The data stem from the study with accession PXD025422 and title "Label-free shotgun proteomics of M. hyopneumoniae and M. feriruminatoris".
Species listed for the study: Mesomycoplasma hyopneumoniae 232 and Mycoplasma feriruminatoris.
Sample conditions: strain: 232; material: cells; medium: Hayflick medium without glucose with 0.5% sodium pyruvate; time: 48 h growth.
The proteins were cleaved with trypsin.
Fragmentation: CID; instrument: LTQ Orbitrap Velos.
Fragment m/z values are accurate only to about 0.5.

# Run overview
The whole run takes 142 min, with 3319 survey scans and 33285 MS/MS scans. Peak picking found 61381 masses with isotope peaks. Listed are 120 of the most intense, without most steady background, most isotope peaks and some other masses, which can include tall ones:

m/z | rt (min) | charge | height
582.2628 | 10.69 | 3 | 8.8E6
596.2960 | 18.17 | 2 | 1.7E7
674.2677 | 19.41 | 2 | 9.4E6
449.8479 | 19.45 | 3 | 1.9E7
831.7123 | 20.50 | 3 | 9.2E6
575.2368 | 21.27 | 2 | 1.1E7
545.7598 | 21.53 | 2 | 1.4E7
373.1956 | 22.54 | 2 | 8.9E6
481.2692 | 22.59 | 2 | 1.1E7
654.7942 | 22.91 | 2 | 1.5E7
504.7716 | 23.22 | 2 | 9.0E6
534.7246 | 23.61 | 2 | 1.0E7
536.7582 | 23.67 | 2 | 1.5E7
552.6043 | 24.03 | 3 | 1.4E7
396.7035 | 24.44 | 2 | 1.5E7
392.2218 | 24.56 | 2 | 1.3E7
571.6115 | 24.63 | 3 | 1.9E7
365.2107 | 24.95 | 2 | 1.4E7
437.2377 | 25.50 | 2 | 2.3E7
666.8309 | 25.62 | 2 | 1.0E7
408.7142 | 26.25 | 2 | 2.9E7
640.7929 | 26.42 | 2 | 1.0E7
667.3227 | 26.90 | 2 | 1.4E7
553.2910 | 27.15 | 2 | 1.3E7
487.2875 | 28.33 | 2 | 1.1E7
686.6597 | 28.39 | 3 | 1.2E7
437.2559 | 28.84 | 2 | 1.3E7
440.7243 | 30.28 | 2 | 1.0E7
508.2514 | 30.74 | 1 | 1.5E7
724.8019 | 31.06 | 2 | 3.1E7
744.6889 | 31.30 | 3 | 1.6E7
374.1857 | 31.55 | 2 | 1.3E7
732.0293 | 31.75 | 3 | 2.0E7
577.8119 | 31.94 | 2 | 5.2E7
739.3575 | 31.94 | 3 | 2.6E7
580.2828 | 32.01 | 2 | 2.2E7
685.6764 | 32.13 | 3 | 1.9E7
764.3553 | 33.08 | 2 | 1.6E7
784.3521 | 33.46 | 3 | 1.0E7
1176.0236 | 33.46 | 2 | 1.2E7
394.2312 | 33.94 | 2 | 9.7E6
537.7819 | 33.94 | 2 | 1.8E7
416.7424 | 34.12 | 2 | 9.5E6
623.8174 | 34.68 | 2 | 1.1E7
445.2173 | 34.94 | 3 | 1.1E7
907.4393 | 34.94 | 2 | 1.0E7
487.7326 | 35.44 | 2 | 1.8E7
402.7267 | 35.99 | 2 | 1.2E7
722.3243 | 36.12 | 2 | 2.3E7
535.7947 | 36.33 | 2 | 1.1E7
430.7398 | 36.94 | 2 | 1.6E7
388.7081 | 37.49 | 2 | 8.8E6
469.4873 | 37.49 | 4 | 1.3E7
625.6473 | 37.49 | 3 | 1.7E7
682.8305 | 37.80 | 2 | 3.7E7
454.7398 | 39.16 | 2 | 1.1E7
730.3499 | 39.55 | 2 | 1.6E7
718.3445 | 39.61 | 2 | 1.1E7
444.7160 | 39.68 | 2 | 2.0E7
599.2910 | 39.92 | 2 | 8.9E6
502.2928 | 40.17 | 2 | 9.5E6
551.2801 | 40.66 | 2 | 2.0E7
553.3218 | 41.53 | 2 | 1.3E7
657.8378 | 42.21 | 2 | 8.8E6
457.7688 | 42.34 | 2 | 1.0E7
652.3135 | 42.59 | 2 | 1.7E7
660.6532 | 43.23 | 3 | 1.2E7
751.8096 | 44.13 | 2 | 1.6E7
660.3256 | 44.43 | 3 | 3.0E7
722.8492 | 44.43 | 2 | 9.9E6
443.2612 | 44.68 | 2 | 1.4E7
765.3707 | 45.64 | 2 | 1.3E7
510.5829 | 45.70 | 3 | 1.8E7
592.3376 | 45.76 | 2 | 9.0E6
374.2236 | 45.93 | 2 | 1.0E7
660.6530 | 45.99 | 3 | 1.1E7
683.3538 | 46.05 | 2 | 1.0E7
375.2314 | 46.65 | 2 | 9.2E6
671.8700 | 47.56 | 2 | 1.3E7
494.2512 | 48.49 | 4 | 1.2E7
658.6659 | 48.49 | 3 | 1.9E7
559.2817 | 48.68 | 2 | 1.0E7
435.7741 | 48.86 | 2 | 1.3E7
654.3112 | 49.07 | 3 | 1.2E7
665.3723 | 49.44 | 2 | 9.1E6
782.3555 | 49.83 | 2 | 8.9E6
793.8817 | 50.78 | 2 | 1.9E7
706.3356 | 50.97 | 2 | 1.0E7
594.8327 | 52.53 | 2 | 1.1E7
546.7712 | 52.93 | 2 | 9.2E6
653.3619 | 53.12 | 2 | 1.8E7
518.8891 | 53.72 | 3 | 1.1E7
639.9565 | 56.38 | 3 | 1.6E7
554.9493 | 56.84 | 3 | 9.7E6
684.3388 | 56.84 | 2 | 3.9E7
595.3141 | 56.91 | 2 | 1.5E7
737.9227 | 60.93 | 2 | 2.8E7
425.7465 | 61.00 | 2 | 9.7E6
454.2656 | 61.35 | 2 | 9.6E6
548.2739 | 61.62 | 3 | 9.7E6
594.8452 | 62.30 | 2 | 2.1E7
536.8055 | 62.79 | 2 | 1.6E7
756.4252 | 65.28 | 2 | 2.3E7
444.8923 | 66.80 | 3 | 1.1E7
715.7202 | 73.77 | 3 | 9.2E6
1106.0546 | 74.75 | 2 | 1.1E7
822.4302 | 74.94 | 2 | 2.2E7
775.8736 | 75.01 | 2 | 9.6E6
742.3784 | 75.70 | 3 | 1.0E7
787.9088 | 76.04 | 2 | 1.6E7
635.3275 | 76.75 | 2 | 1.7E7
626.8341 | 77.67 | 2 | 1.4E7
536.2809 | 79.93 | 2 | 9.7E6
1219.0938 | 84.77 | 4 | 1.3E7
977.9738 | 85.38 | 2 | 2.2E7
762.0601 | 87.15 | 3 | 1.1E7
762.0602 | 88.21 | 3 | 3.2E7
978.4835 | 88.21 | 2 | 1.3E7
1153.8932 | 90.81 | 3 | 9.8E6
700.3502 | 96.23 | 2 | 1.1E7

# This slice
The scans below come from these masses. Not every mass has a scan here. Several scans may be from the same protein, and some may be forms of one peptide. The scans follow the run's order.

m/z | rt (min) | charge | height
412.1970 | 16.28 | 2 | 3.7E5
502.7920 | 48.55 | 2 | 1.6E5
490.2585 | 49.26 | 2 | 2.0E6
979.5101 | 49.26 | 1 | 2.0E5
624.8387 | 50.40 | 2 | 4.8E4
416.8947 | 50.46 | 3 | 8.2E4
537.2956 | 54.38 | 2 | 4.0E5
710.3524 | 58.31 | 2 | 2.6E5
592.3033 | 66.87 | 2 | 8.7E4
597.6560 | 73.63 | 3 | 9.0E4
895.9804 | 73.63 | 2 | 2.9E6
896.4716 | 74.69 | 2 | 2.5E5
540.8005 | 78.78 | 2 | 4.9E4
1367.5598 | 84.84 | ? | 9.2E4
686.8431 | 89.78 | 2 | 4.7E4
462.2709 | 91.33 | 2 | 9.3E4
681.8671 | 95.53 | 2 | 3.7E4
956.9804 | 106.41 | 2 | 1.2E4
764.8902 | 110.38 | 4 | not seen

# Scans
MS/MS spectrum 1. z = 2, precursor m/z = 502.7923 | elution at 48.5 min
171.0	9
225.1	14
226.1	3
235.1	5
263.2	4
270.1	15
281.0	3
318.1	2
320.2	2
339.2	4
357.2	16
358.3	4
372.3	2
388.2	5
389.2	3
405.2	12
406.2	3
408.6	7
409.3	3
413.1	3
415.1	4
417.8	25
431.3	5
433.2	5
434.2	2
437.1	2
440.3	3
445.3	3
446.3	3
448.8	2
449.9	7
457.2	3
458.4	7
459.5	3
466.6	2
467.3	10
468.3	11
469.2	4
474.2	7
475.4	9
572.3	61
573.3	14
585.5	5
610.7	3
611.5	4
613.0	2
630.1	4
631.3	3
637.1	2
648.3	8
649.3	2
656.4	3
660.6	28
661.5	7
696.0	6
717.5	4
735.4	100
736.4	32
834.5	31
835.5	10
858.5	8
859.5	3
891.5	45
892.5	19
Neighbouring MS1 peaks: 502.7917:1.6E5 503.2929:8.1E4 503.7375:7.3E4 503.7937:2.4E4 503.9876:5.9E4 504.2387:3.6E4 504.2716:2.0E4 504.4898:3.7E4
Top hit: IGVYSQPLK
Conf.: very high
Source protein: Uncharacterized protein (CIB43_00745, A0A223MAQ0, Mesomycoplasma hyopneumoniae)
Peak labels:
b2 171.0
b3 270.1
y3-H2O 339.2
y3 357.2
y3 isotope 358.3
a4 405.2
b4-H2O 415.1
y7++ 417.8
b4 433.2
y4-NH3 468.3
y4-NH3 isotope 469.2
y5 572.3
y5 isotope 573.3
b6 648.3
b6 isotope 649.3
y6 735.4
y6 isotope 736.4
y7 834.5
y7 isotope 835.5
b8 858.5
b8 isotope 859.5
y8 891.5
y8 isotope 892.5

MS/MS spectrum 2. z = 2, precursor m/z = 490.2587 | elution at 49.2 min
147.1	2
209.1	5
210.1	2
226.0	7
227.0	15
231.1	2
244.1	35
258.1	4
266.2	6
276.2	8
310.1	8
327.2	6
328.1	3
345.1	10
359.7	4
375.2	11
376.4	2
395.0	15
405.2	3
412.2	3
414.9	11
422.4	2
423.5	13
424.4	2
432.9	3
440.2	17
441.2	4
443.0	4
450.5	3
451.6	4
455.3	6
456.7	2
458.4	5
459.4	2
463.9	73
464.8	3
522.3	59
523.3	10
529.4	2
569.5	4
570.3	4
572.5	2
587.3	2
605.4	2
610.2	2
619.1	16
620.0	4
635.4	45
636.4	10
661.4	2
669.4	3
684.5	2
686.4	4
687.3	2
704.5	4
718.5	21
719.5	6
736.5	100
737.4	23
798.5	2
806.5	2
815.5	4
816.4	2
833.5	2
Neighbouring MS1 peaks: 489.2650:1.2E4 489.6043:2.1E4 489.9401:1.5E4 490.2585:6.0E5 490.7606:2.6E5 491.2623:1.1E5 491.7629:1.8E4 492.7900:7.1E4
Top hit: DQTIFVEK
Conf.: very high
Source protein: Large ribosomal subunit protein bL21 (rplU, Q601F2, Mesomycoplasma hyopneumoniae)
Peak labels:
y1 147.1
b2-H2O 226.0
b2-NH3 227.0
b2 244.1
y2-H2O 258.1
y2 276.2
b3-H2O 327.2
b3 345.1
y3 375.2
y3 isotope 376.4
y7++ 432.9
b4-H2O 440.2
b4 458.4
y4 522.3
y4 isotope 523.3
b5-H2O 587.3
y5 635.4
y5 isotope 636.4
b6-H2O 686.4
b6 704.5
y6-H2O 718.5
y6 736.5
y6 isotope 737.4
b7-H2O 815.5
b7 833.5

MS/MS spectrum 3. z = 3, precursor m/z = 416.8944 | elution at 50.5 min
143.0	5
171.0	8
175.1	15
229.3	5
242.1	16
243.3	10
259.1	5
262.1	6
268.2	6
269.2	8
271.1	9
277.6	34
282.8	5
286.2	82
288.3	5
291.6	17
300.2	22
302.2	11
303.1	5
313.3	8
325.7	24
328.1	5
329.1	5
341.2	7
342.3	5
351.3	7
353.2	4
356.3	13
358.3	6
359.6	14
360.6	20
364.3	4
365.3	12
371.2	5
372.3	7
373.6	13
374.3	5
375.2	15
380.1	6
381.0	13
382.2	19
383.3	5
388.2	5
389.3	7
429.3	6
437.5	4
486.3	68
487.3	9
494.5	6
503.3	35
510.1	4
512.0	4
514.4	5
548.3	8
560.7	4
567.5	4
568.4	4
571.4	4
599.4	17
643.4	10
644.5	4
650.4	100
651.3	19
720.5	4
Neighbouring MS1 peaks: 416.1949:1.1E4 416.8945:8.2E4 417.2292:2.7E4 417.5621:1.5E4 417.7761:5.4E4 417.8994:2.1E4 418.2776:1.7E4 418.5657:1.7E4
Top hit: SRNQIFQLDK
Conf.: very high
Source protein: Uncharacterized protein (CIB43_00745, A0A223MAQ0, Mesomycoplasma hyopneumoniae)
Peak labels:
y2 262.1
b5++ 300.2
y5++ 325.7
b3-NH3 341.2
y3 375.2
y6++ 382.2
b4 486.3
b4 isotope 487.3
y4 503.3
b5 599.4
y5 650.4
y5 isotope 651.3

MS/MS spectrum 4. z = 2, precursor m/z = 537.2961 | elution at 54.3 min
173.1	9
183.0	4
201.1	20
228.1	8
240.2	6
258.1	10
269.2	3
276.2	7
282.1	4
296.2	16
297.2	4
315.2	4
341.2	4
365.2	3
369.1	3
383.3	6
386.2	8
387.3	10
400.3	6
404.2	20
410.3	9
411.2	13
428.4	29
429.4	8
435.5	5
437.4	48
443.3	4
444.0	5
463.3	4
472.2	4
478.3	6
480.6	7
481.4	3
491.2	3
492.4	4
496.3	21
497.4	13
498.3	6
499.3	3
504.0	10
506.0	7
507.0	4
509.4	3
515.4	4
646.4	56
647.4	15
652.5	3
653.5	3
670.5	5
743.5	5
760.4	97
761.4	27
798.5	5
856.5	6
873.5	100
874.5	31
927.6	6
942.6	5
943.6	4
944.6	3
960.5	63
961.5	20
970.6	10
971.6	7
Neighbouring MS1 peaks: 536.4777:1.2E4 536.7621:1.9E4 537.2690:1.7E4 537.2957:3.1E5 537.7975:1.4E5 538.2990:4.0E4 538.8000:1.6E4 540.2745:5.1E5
Top hit: ISLNIEQEK
Conf.: very high
Source protein: Uncharacterized protein (mhp479, Q600H6, Mesomycoplasma hyopneumoniae)
Peak labels:
a2 173.1
b2 201.1
y2-H2O or y4-H2O++ 258.1
y2 276.2
b3-H2O 296.2
y3-H2O 386.2
y3-NH3 387.3
a4 400.3
y3 404.2
b4-H2O 410.3
b4-NH3 411.2
b4 or y7-H2O++ 428.4
y7++ 437.4
y5 646.4
y5 isotope 647.4
b6-H2O 652.5
b6 670.5
y6 760.4
y6 isotope 761.4
b7 798.5
y7-NH3 856.5
y7 873.5
y7 isotope 874.5
b8 927.6
y8-H2O 942.6
y8 960.5
y8 isotope 961.5

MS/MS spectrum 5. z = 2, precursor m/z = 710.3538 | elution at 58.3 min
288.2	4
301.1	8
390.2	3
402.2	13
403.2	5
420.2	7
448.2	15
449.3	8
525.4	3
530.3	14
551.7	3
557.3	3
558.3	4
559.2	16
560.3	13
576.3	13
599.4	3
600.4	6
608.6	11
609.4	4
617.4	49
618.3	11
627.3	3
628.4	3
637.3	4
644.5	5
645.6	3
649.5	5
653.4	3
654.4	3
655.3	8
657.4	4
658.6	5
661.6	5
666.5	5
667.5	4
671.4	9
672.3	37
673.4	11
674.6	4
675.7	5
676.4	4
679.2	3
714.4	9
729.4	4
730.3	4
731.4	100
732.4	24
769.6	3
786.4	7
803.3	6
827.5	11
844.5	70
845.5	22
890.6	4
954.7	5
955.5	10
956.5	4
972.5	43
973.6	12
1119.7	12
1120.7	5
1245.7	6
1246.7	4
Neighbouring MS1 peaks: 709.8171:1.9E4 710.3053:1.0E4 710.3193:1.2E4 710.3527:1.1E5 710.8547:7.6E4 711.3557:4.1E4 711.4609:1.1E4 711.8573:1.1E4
Top hit: DANFQINSQNLR
Conf.: very high
Source protein: Uncharacterized protein (CIB43_00745, A0A223MAQ0, Mesomycoplasma hyopneumoniae)
Peak labels:
y2 288.2
b3 301.1
y3 402.2
y3 isotope 403.2
a4 420.2
b4 448.2
y4 530.3
b5-H2O 558.3
b5-NH3 559.2
b5 576.3
y5-H2O 599.4
y5-NH3 600.4
y5 617.4
y5 isotope 618.3
b6-H2O 671.4
b6-NH3 672.3
b6-NH3 isotope 673.4
y6-NH3 714.4
y6 731.4
y6 isotope 732.4
b7-NH3 786.4
b7 803.3
y7-NH3 827.5
y7 844.5
y7 isotope 845.5
b8 890.6
y8-NH3 955.5
y8-NH3 isotope 956.5
y8 972.5
y8 isotope 973.6
y9 1119.7
y9 isotope 1120.7
b11 1245.7
b11 isotope 1246.7

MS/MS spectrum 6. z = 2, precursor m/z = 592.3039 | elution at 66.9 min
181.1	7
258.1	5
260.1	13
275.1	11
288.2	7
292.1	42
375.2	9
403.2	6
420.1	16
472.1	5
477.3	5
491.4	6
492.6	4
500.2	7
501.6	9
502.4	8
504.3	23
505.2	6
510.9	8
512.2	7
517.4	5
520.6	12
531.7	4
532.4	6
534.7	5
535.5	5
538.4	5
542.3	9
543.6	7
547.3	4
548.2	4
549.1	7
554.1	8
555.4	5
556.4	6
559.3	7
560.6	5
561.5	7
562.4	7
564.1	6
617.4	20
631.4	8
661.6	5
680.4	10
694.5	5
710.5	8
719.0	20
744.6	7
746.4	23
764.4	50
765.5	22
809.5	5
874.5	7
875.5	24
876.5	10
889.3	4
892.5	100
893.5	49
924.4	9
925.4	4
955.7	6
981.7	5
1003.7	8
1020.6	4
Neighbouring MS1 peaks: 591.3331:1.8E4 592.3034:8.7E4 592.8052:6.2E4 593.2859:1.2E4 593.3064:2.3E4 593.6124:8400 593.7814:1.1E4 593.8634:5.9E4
Top hit: YQQFIEDLK
Conf.: very high
Source protein: Uncharacterized protein (CIB43_00745, A0A223MAQ0, Mesomycoplasma hyopneumoniae)
Peak labels:
y2 260.1
b2-NH3 275.1
b2 292.1
y3 375.2
b3-NH3 403.2
b3 420.1
y4 504.3
y4 isotope 505.2
y8++ 510.9
y5 617.4
b5 680.4
y6-H2O 746.4
y6 764.4
y6 isotope 765.5
b6 809.5
y7-H2O 874.5
y7-NH3 875.5
y7-NH3 isotope 876.5
y7 892.5
y7 isotope 893.5
b7 924.4
b7 isotope 925.4

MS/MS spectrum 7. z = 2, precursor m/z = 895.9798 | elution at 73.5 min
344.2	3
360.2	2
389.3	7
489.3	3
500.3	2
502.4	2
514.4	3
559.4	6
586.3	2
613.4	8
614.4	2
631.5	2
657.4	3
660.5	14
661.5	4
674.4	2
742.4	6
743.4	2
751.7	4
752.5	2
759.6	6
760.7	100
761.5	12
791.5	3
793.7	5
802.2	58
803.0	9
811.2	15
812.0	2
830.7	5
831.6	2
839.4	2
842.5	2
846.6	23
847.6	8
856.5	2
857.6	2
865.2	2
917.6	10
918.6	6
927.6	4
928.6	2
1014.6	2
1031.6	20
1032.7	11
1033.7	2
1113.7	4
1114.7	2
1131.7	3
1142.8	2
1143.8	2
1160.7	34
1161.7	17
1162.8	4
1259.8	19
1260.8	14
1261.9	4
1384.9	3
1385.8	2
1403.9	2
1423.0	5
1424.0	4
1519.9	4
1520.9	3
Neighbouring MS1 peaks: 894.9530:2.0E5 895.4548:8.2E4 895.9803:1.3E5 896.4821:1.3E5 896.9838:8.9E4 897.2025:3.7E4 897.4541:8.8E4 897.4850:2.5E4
Top hit: IGTPYVENASVTGIIEK
Conf.: very high
Source protein: Large ribosomal subunit protein bL21 (rplU, Q601F2, Mesomycoplasma hyopneumoniae)
Peak labels:
y3 389.3
y4 502.4
b5-H2O 514.4
y5 559.4
b6-H2O 613.4
b6 631.5
y6 660.5
y6 isotope 661.5
b7-H2O 742.4
y7 759.6
y14++ 760.7
y15-H2O++ 802.2
y15++ 811.2
y16++ 839.4
y8 846.6
y8 isotope 847.6
b8-H2O 856.5
b8-NH3 857.6
y9 917.6
y9 isotope 918.6
b9-H2O 927.6
y10 1031.6
b11-H2O 1113.7
b11 1131.7
y11-H2O 1142.8
y11-NH3 1143.8
y11 1160.7
y11 isotope 1161.7
y12 1259.8
y12 isotope 1260.8
b14-H2O 1384.9
y13 1423.0
y13 isotope 1424.0
y14 1519.9
y14 isotope 1520.9

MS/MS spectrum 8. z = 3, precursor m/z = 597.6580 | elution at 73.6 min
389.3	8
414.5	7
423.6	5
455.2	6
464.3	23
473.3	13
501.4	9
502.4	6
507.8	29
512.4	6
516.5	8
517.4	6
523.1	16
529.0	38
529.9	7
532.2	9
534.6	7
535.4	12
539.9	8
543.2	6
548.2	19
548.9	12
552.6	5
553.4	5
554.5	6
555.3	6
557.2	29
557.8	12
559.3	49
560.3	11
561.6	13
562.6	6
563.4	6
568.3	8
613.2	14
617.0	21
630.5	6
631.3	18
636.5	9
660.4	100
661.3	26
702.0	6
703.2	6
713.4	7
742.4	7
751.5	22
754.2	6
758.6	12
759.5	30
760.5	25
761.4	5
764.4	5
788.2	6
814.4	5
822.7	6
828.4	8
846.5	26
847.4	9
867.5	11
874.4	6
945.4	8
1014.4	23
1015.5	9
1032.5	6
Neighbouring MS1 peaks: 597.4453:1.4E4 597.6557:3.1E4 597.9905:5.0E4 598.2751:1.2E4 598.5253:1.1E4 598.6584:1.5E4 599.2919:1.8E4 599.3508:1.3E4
The same neutral mass as scan 7, at another charge and at about the same time. Recurring here: that scan's b6, y3, y5, y6, y7 and y8.
Top hit: IGTPYVENASVTGIIEK
Conf.: very high
Source protein: Large ribosomal subunit protein bL21 (rplU, Q601F2, Mesomycoplasma hyopneumoniae)
Peak labels:
y3 389.3
b9-H2O++ 464.3
b9++ 473.3
y10++ 516.5
b5 532.2
y5 559.3
y5 isotope 560.3
b12++ 617.0
y12++ 630.5
b6 631.3
b13-H2O++ 636.5
y6 660.4
y6 isotope 661.3
b14++ 702.0
y14-H2O++ 751.5
b15++ 758.6
y7 759.5
y8-H2O 828.4
y8 846.5
y8 isotope 847.4
b8 874.4
b9 945.4
b10-H2O or y10-NH3 1014.4
b10 1032.5

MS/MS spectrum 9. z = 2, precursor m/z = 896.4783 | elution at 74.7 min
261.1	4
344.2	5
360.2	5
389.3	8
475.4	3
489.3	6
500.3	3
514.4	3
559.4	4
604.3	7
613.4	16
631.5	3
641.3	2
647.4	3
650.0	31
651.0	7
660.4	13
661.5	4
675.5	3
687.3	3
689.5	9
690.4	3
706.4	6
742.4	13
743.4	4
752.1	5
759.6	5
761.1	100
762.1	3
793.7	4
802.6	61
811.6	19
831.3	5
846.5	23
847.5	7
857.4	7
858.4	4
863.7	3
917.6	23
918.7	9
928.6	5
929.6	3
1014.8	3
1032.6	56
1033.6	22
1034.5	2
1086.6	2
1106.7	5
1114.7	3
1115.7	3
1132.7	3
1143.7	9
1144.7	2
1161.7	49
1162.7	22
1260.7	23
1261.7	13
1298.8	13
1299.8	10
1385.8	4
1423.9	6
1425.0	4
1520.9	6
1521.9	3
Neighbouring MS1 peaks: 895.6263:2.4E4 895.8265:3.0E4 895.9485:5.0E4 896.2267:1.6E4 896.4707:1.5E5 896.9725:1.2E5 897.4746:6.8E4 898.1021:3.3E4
Against scan 8, this peptide measures about 0.99 Da heavier. Shared peaks include that scan's b6, y3, y5, y6, y7 and y8.
Top hit: IGTPYVEN[Deamidated]ASVTGIIEK
Conf.: very high
Source protein: Large ribosomal subunit protein bL21 (rplU, Q601F2, Mesomycoplasma hyopneumoniae)
Peak labels:
y3 389.3
b5-H2O 514.4
y5 559.4
b6-H2O 613.4
b6 631.5
y6 660.4
y6 isotope 661.5
b7-H2O 742.4
y7 759.6
y14++ 761.1
y15-H2O++ 802.6
y15++ 811.6
y8 846.5
b8-H2O 857.4
y9 917.6
y9 isotope 918.7
b9-H2O 928.6
y10 1032.6
b11-H2O 1114.7
b11-NH3 1115.7
b11 1132.7
y11 1161.7
y11 isotope 1162.7
y12 1260.7
y12 isotope 1261.7
b14-H2O 1385.8
y13 1423.9
y13 isotope 1425.0
y14 1520.9
y14 isotope 1521.9

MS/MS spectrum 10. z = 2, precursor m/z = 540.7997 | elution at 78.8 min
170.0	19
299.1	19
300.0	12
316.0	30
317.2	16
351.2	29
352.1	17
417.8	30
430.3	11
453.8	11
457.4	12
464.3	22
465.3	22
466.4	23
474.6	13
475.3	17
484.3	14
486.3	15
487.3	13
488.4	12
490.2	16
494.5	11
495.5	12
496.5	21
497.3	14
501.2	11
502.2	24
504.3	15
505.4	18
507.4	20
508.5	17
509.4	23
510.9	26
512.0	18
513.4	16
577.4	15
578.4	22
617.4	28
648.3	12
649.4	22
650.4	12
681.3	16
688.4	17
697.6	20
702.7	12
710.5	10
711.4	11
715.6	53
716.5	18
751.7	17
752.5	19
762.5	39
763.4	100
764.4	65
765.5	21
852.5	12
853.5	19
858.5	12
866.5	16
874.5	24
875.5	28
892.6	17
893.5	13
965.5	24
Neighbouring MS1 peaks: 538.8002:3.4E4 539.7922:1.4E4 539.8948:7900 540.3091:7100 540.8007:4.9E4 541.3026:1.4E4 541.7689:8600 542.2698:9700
Top hit: unknown

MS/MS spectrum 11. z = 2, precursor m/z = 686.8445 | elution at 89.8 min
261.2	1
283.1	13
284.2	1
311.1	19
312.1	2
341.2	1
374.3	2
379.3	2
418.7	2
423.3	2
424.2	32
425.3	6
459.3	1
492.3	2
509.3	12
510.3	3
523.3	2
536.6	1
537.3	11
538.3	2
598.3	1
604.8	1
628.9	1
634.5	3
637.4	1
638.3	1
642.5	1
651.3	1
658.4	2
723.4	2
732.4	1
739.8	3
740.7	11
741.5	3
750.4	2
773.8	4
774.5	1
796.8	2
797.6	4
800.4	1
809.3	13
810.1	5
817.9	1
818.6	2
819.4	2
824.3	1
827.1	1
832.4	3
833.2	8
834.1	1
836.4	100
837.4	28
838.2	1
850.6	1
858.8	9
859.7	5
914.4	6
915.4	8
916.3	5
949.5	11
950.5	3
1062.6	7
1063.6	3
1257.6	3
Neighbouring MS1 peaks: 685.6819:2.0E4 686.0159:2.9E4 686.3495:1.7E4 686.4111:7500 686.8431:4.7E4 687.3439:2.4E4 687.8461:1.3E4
Top hit: YFLIPTDFDNK
Conf.: very high
Source protein: Uncharacterized protein (CIB43_00745, A0A223MAQ0, Mesomycoplasma hyopneumoniae)
Peak labels:
a2 283.1
b2 311.1
y7++ 418.7
b3 424.2
b3 isotope 425.3
a4 509.3
y4 523.3
b4 537.3
b4 isotope 538.3
b5 634.5
b7-H2O 832.4
y7 836.4
y7 isotope 837.4
y8 949.5
y8 isotope 950.5
y9 1062.6
y9 isotope 1063.6

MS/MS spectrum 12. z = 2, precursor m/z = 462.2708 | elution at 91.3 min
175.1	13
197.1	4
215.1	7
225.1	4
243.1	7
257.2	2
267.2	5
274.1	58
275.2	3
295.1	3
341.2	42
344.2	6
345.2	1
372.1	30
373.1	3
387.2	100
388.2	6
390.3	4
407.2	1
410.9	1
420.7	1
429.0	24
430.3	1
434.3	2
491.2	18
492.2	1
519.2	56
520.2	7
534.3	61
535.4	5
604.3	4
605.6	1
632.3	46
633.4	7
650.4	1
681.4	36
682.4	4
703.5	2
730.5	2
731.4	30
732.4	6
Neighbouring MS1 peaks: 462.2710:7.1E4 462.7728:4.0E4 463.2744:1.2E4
Top hit: ELFFLVR
Conf.: very high
Source protein: Uncharacterized protein (mhp479, Q600H6, Mesomycoplasma hyopneumoniae)
Peak labels:
y1 175.1
a2 215.1
b2-H2O 225.1
b2 243.1
y2 274.1
y5++ 341.2
b3-H2O 372.1
y3 387.2
y3 isotope 388.2
b3 390.3
b4-H2O 519.2
b4-H2O isotope 520.2
y4 534.3
y4 isotope 535.4
b5-H2O 632.3
b5-H2O isotope 633.4
b5 650.4
y5 681.4
y5 isotope 682.4
b6-H2O 731.4

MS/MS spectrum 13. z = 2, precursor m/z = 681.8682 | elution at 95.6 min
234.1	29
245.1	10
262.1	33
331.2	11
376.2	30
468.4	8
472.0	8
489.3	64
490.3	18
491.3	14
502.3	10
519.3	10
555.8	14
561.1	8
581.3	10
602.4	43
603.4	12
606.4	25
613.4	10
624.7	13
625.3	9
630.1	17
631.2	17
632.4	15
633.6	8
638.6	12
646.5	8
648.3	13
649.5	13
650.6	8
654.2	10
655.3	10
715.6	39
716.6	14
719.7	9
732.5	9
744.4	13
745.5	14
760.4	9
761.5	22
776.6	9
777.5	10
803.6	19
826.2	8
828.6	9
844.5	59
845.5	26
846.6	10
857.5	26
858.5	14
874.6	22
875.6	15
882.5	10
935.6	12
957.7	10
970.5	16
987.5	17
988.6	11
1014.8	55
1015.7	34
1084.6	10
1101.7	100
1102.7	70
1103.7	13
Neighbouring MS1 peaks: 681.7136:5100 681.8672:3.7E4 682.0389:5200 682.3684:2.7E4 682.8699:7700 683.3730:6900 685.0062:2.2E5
Top hit: NFSGLELLLNDK
Conf.: very high
Source protein: Uncharacterized protein (CIB43_00745, A0A223MAQ0, Mesomycoplasma hyopneumoniae)
Peak labels:
a2 234.1
b2-NH3 or y2-NH3 245.1
y2 or b2 262.1
b3-H2O 331.2
y3 376.2
y4 489.3
y4 isotope 490.3
b5-NH3 502.3
b5 519.3
y5 602.4
y5 isotope 603.4
b6 648.3
y6 715.6
y6 isotope 716.6
b7-NH3 744.4
b7 761.5
y7 844.5
y7 isotope 845.5
b8-NH3 857.5
b8-NH3 isotope 858.5
b8 874.6
b8 isotope 875.6
y8 957.7
b9-NH3 970.5
b9 987.5
b9 isotope 988.6
y9 1014.8
y9 isotope 1015.7
b10-NH3 or y10-NH3 1084.6
y10 1101.7
y10 isotope 1102.7

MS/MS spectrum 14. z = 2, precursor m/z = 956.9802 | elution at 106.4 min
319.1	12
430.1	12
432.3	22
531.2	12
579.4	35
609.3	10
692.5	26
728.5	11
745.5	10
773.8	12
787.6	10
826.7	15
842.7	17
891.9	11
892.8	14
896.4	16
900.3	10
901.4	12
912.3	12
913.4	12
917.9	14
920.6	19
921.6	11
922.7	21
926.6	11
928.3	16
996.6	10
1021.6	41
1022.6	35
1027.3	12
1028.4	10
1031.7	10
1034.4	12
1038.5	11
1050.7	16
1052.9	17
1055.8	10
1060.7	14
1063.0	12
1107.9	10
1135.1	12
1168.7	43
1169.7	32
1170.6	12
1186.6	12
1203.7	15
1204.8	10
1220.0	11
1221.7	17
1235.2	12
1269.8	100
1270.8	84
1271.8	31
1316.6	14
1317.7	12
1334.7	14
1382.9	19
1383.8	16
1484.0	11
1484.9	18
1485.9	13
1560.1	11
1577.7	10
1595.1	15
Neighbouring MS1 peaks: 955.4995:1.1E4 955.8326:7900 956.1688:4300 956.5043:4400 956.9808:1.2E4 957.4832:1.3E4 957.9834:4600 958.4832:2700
Top hit: NEGETITFTDILFIN[Deamidated]GK
Conf.: high
Source protein: Large ribosomal subunit protein bL21 (rplU, Q601F2, Mesomycoplasma hyopneumoniae)
Peak labels:
y3 319.1
b4 430.1
y4 432.3
b5 531.2
y5 579.4
y6 692.5
b7 745.5
y7-H2O 787.6
y16++ 900.3
y8 920.6
y8 isotope 921.6
y9 1021.6
y10 1168.7
y10 isotope 1169.7
b11 1221.7
y11 1269.8
y11 isotope 1270.8
b12 1334.7
y12 1382.9
y12 isotope 1383.8
y13 1484.0

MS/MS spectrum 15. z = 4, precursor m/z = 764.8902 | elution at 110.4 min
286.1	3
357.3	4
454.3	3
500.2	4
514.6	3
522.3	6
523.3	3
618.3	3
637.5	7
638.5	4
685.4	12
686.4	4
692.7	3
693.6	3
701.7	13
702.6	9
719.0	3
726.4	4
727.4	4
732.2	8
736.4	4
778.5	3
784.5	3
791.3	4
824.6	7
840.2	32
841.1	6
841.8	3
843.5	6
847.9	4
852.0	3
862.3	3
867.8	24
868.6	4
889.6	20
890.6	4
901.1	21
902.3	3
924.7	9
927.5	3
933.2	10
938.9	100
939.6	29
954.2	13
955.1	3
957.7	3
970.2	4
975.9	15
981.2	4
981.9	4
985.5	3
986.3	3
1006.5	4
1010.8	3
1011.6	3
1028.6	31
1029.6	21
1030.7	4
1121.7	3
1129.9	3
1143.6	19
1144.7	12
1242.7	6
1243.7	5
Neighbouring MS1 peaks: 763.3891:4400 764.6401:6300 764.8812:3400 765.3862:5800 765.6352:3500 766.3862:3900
Top hit: no confident match

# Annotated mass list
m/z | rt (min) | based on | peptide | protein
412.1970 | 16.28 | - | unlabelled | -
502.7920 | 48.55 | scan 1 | IGVYSQPLK | Uncharacterized protein (A0A223MAQ0)
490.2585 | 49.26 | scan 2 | DQTIFVEK | rplU
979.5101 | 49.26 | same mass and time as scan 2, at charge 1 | DQTIFVEK | rplU
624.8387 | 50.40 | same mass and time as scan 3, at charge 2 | SRNQIFQLDK | Uncharacterized protein (A0A223MAQ0)
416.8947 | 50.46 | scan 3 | SRNQIFQLDK | Uncharacterized protein (A0A223MAQ0)
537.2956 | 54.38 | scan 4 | ISLNIEQEK | mhp479
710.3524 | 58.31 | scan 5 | DANFQINSQNLR | Uncharacterized protein (A0A223MAQ0)
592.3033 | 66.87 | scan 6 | YQQFIEDLK | Uncharacterized protein (A0A223MAQ0)
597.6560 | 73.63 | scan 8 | IGTPYVENASVTGIIEK | rplU
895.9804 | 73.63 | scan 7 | IGTPYVENASVTGIIEK | rplU
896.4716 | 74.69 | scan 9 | IGTPYVEN[Deamidated]ASVTGIIEK | rplU
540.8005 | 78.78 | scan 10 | unlabelled | -
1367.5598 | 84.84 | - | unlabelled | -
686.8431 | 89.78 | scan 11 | YFLIPTDFDNK | Uncharacterized protein (A0A223MAQ0)
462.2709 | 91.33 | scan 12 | ELFFLVR | mhp479
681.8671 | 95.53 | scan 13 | NFSGLELLLNDK | Uncharacterized protein (A0A223MAQ0)
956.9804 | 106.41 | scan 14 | NEGETITFTDILFIN[Deamidated]GK | rplU
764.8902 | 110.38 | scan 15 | unlabelled | -

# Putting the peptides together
- Scans 1, 3, 5, 6, 11 and 13: 6 peptides of Uncharacterized protein (CIB43_00745, A0A223MAQ0, Mesomycoplasma hyopneumoniae). These scans cover residues 38-49, 184-202, 249-260, 319-329 and 340-348 of its 557 residues.
- Scans 2, 7, 8, 9 and 14: 3 peptides of Large ribosomal subunit protein bL21 (rplU, Q601F2, Mesomycoplasma hyopneumoniae). These scans cover residues 17-24 and 28-61 of its 99 residues.
- Scans 4 and 12: 2 peptides of Uncharacterized protein (mhp479, Q600H6, Mesomycoplasma hyopneumoniae). These scans cover residues 25-33 and 144-150 of its 156 residues.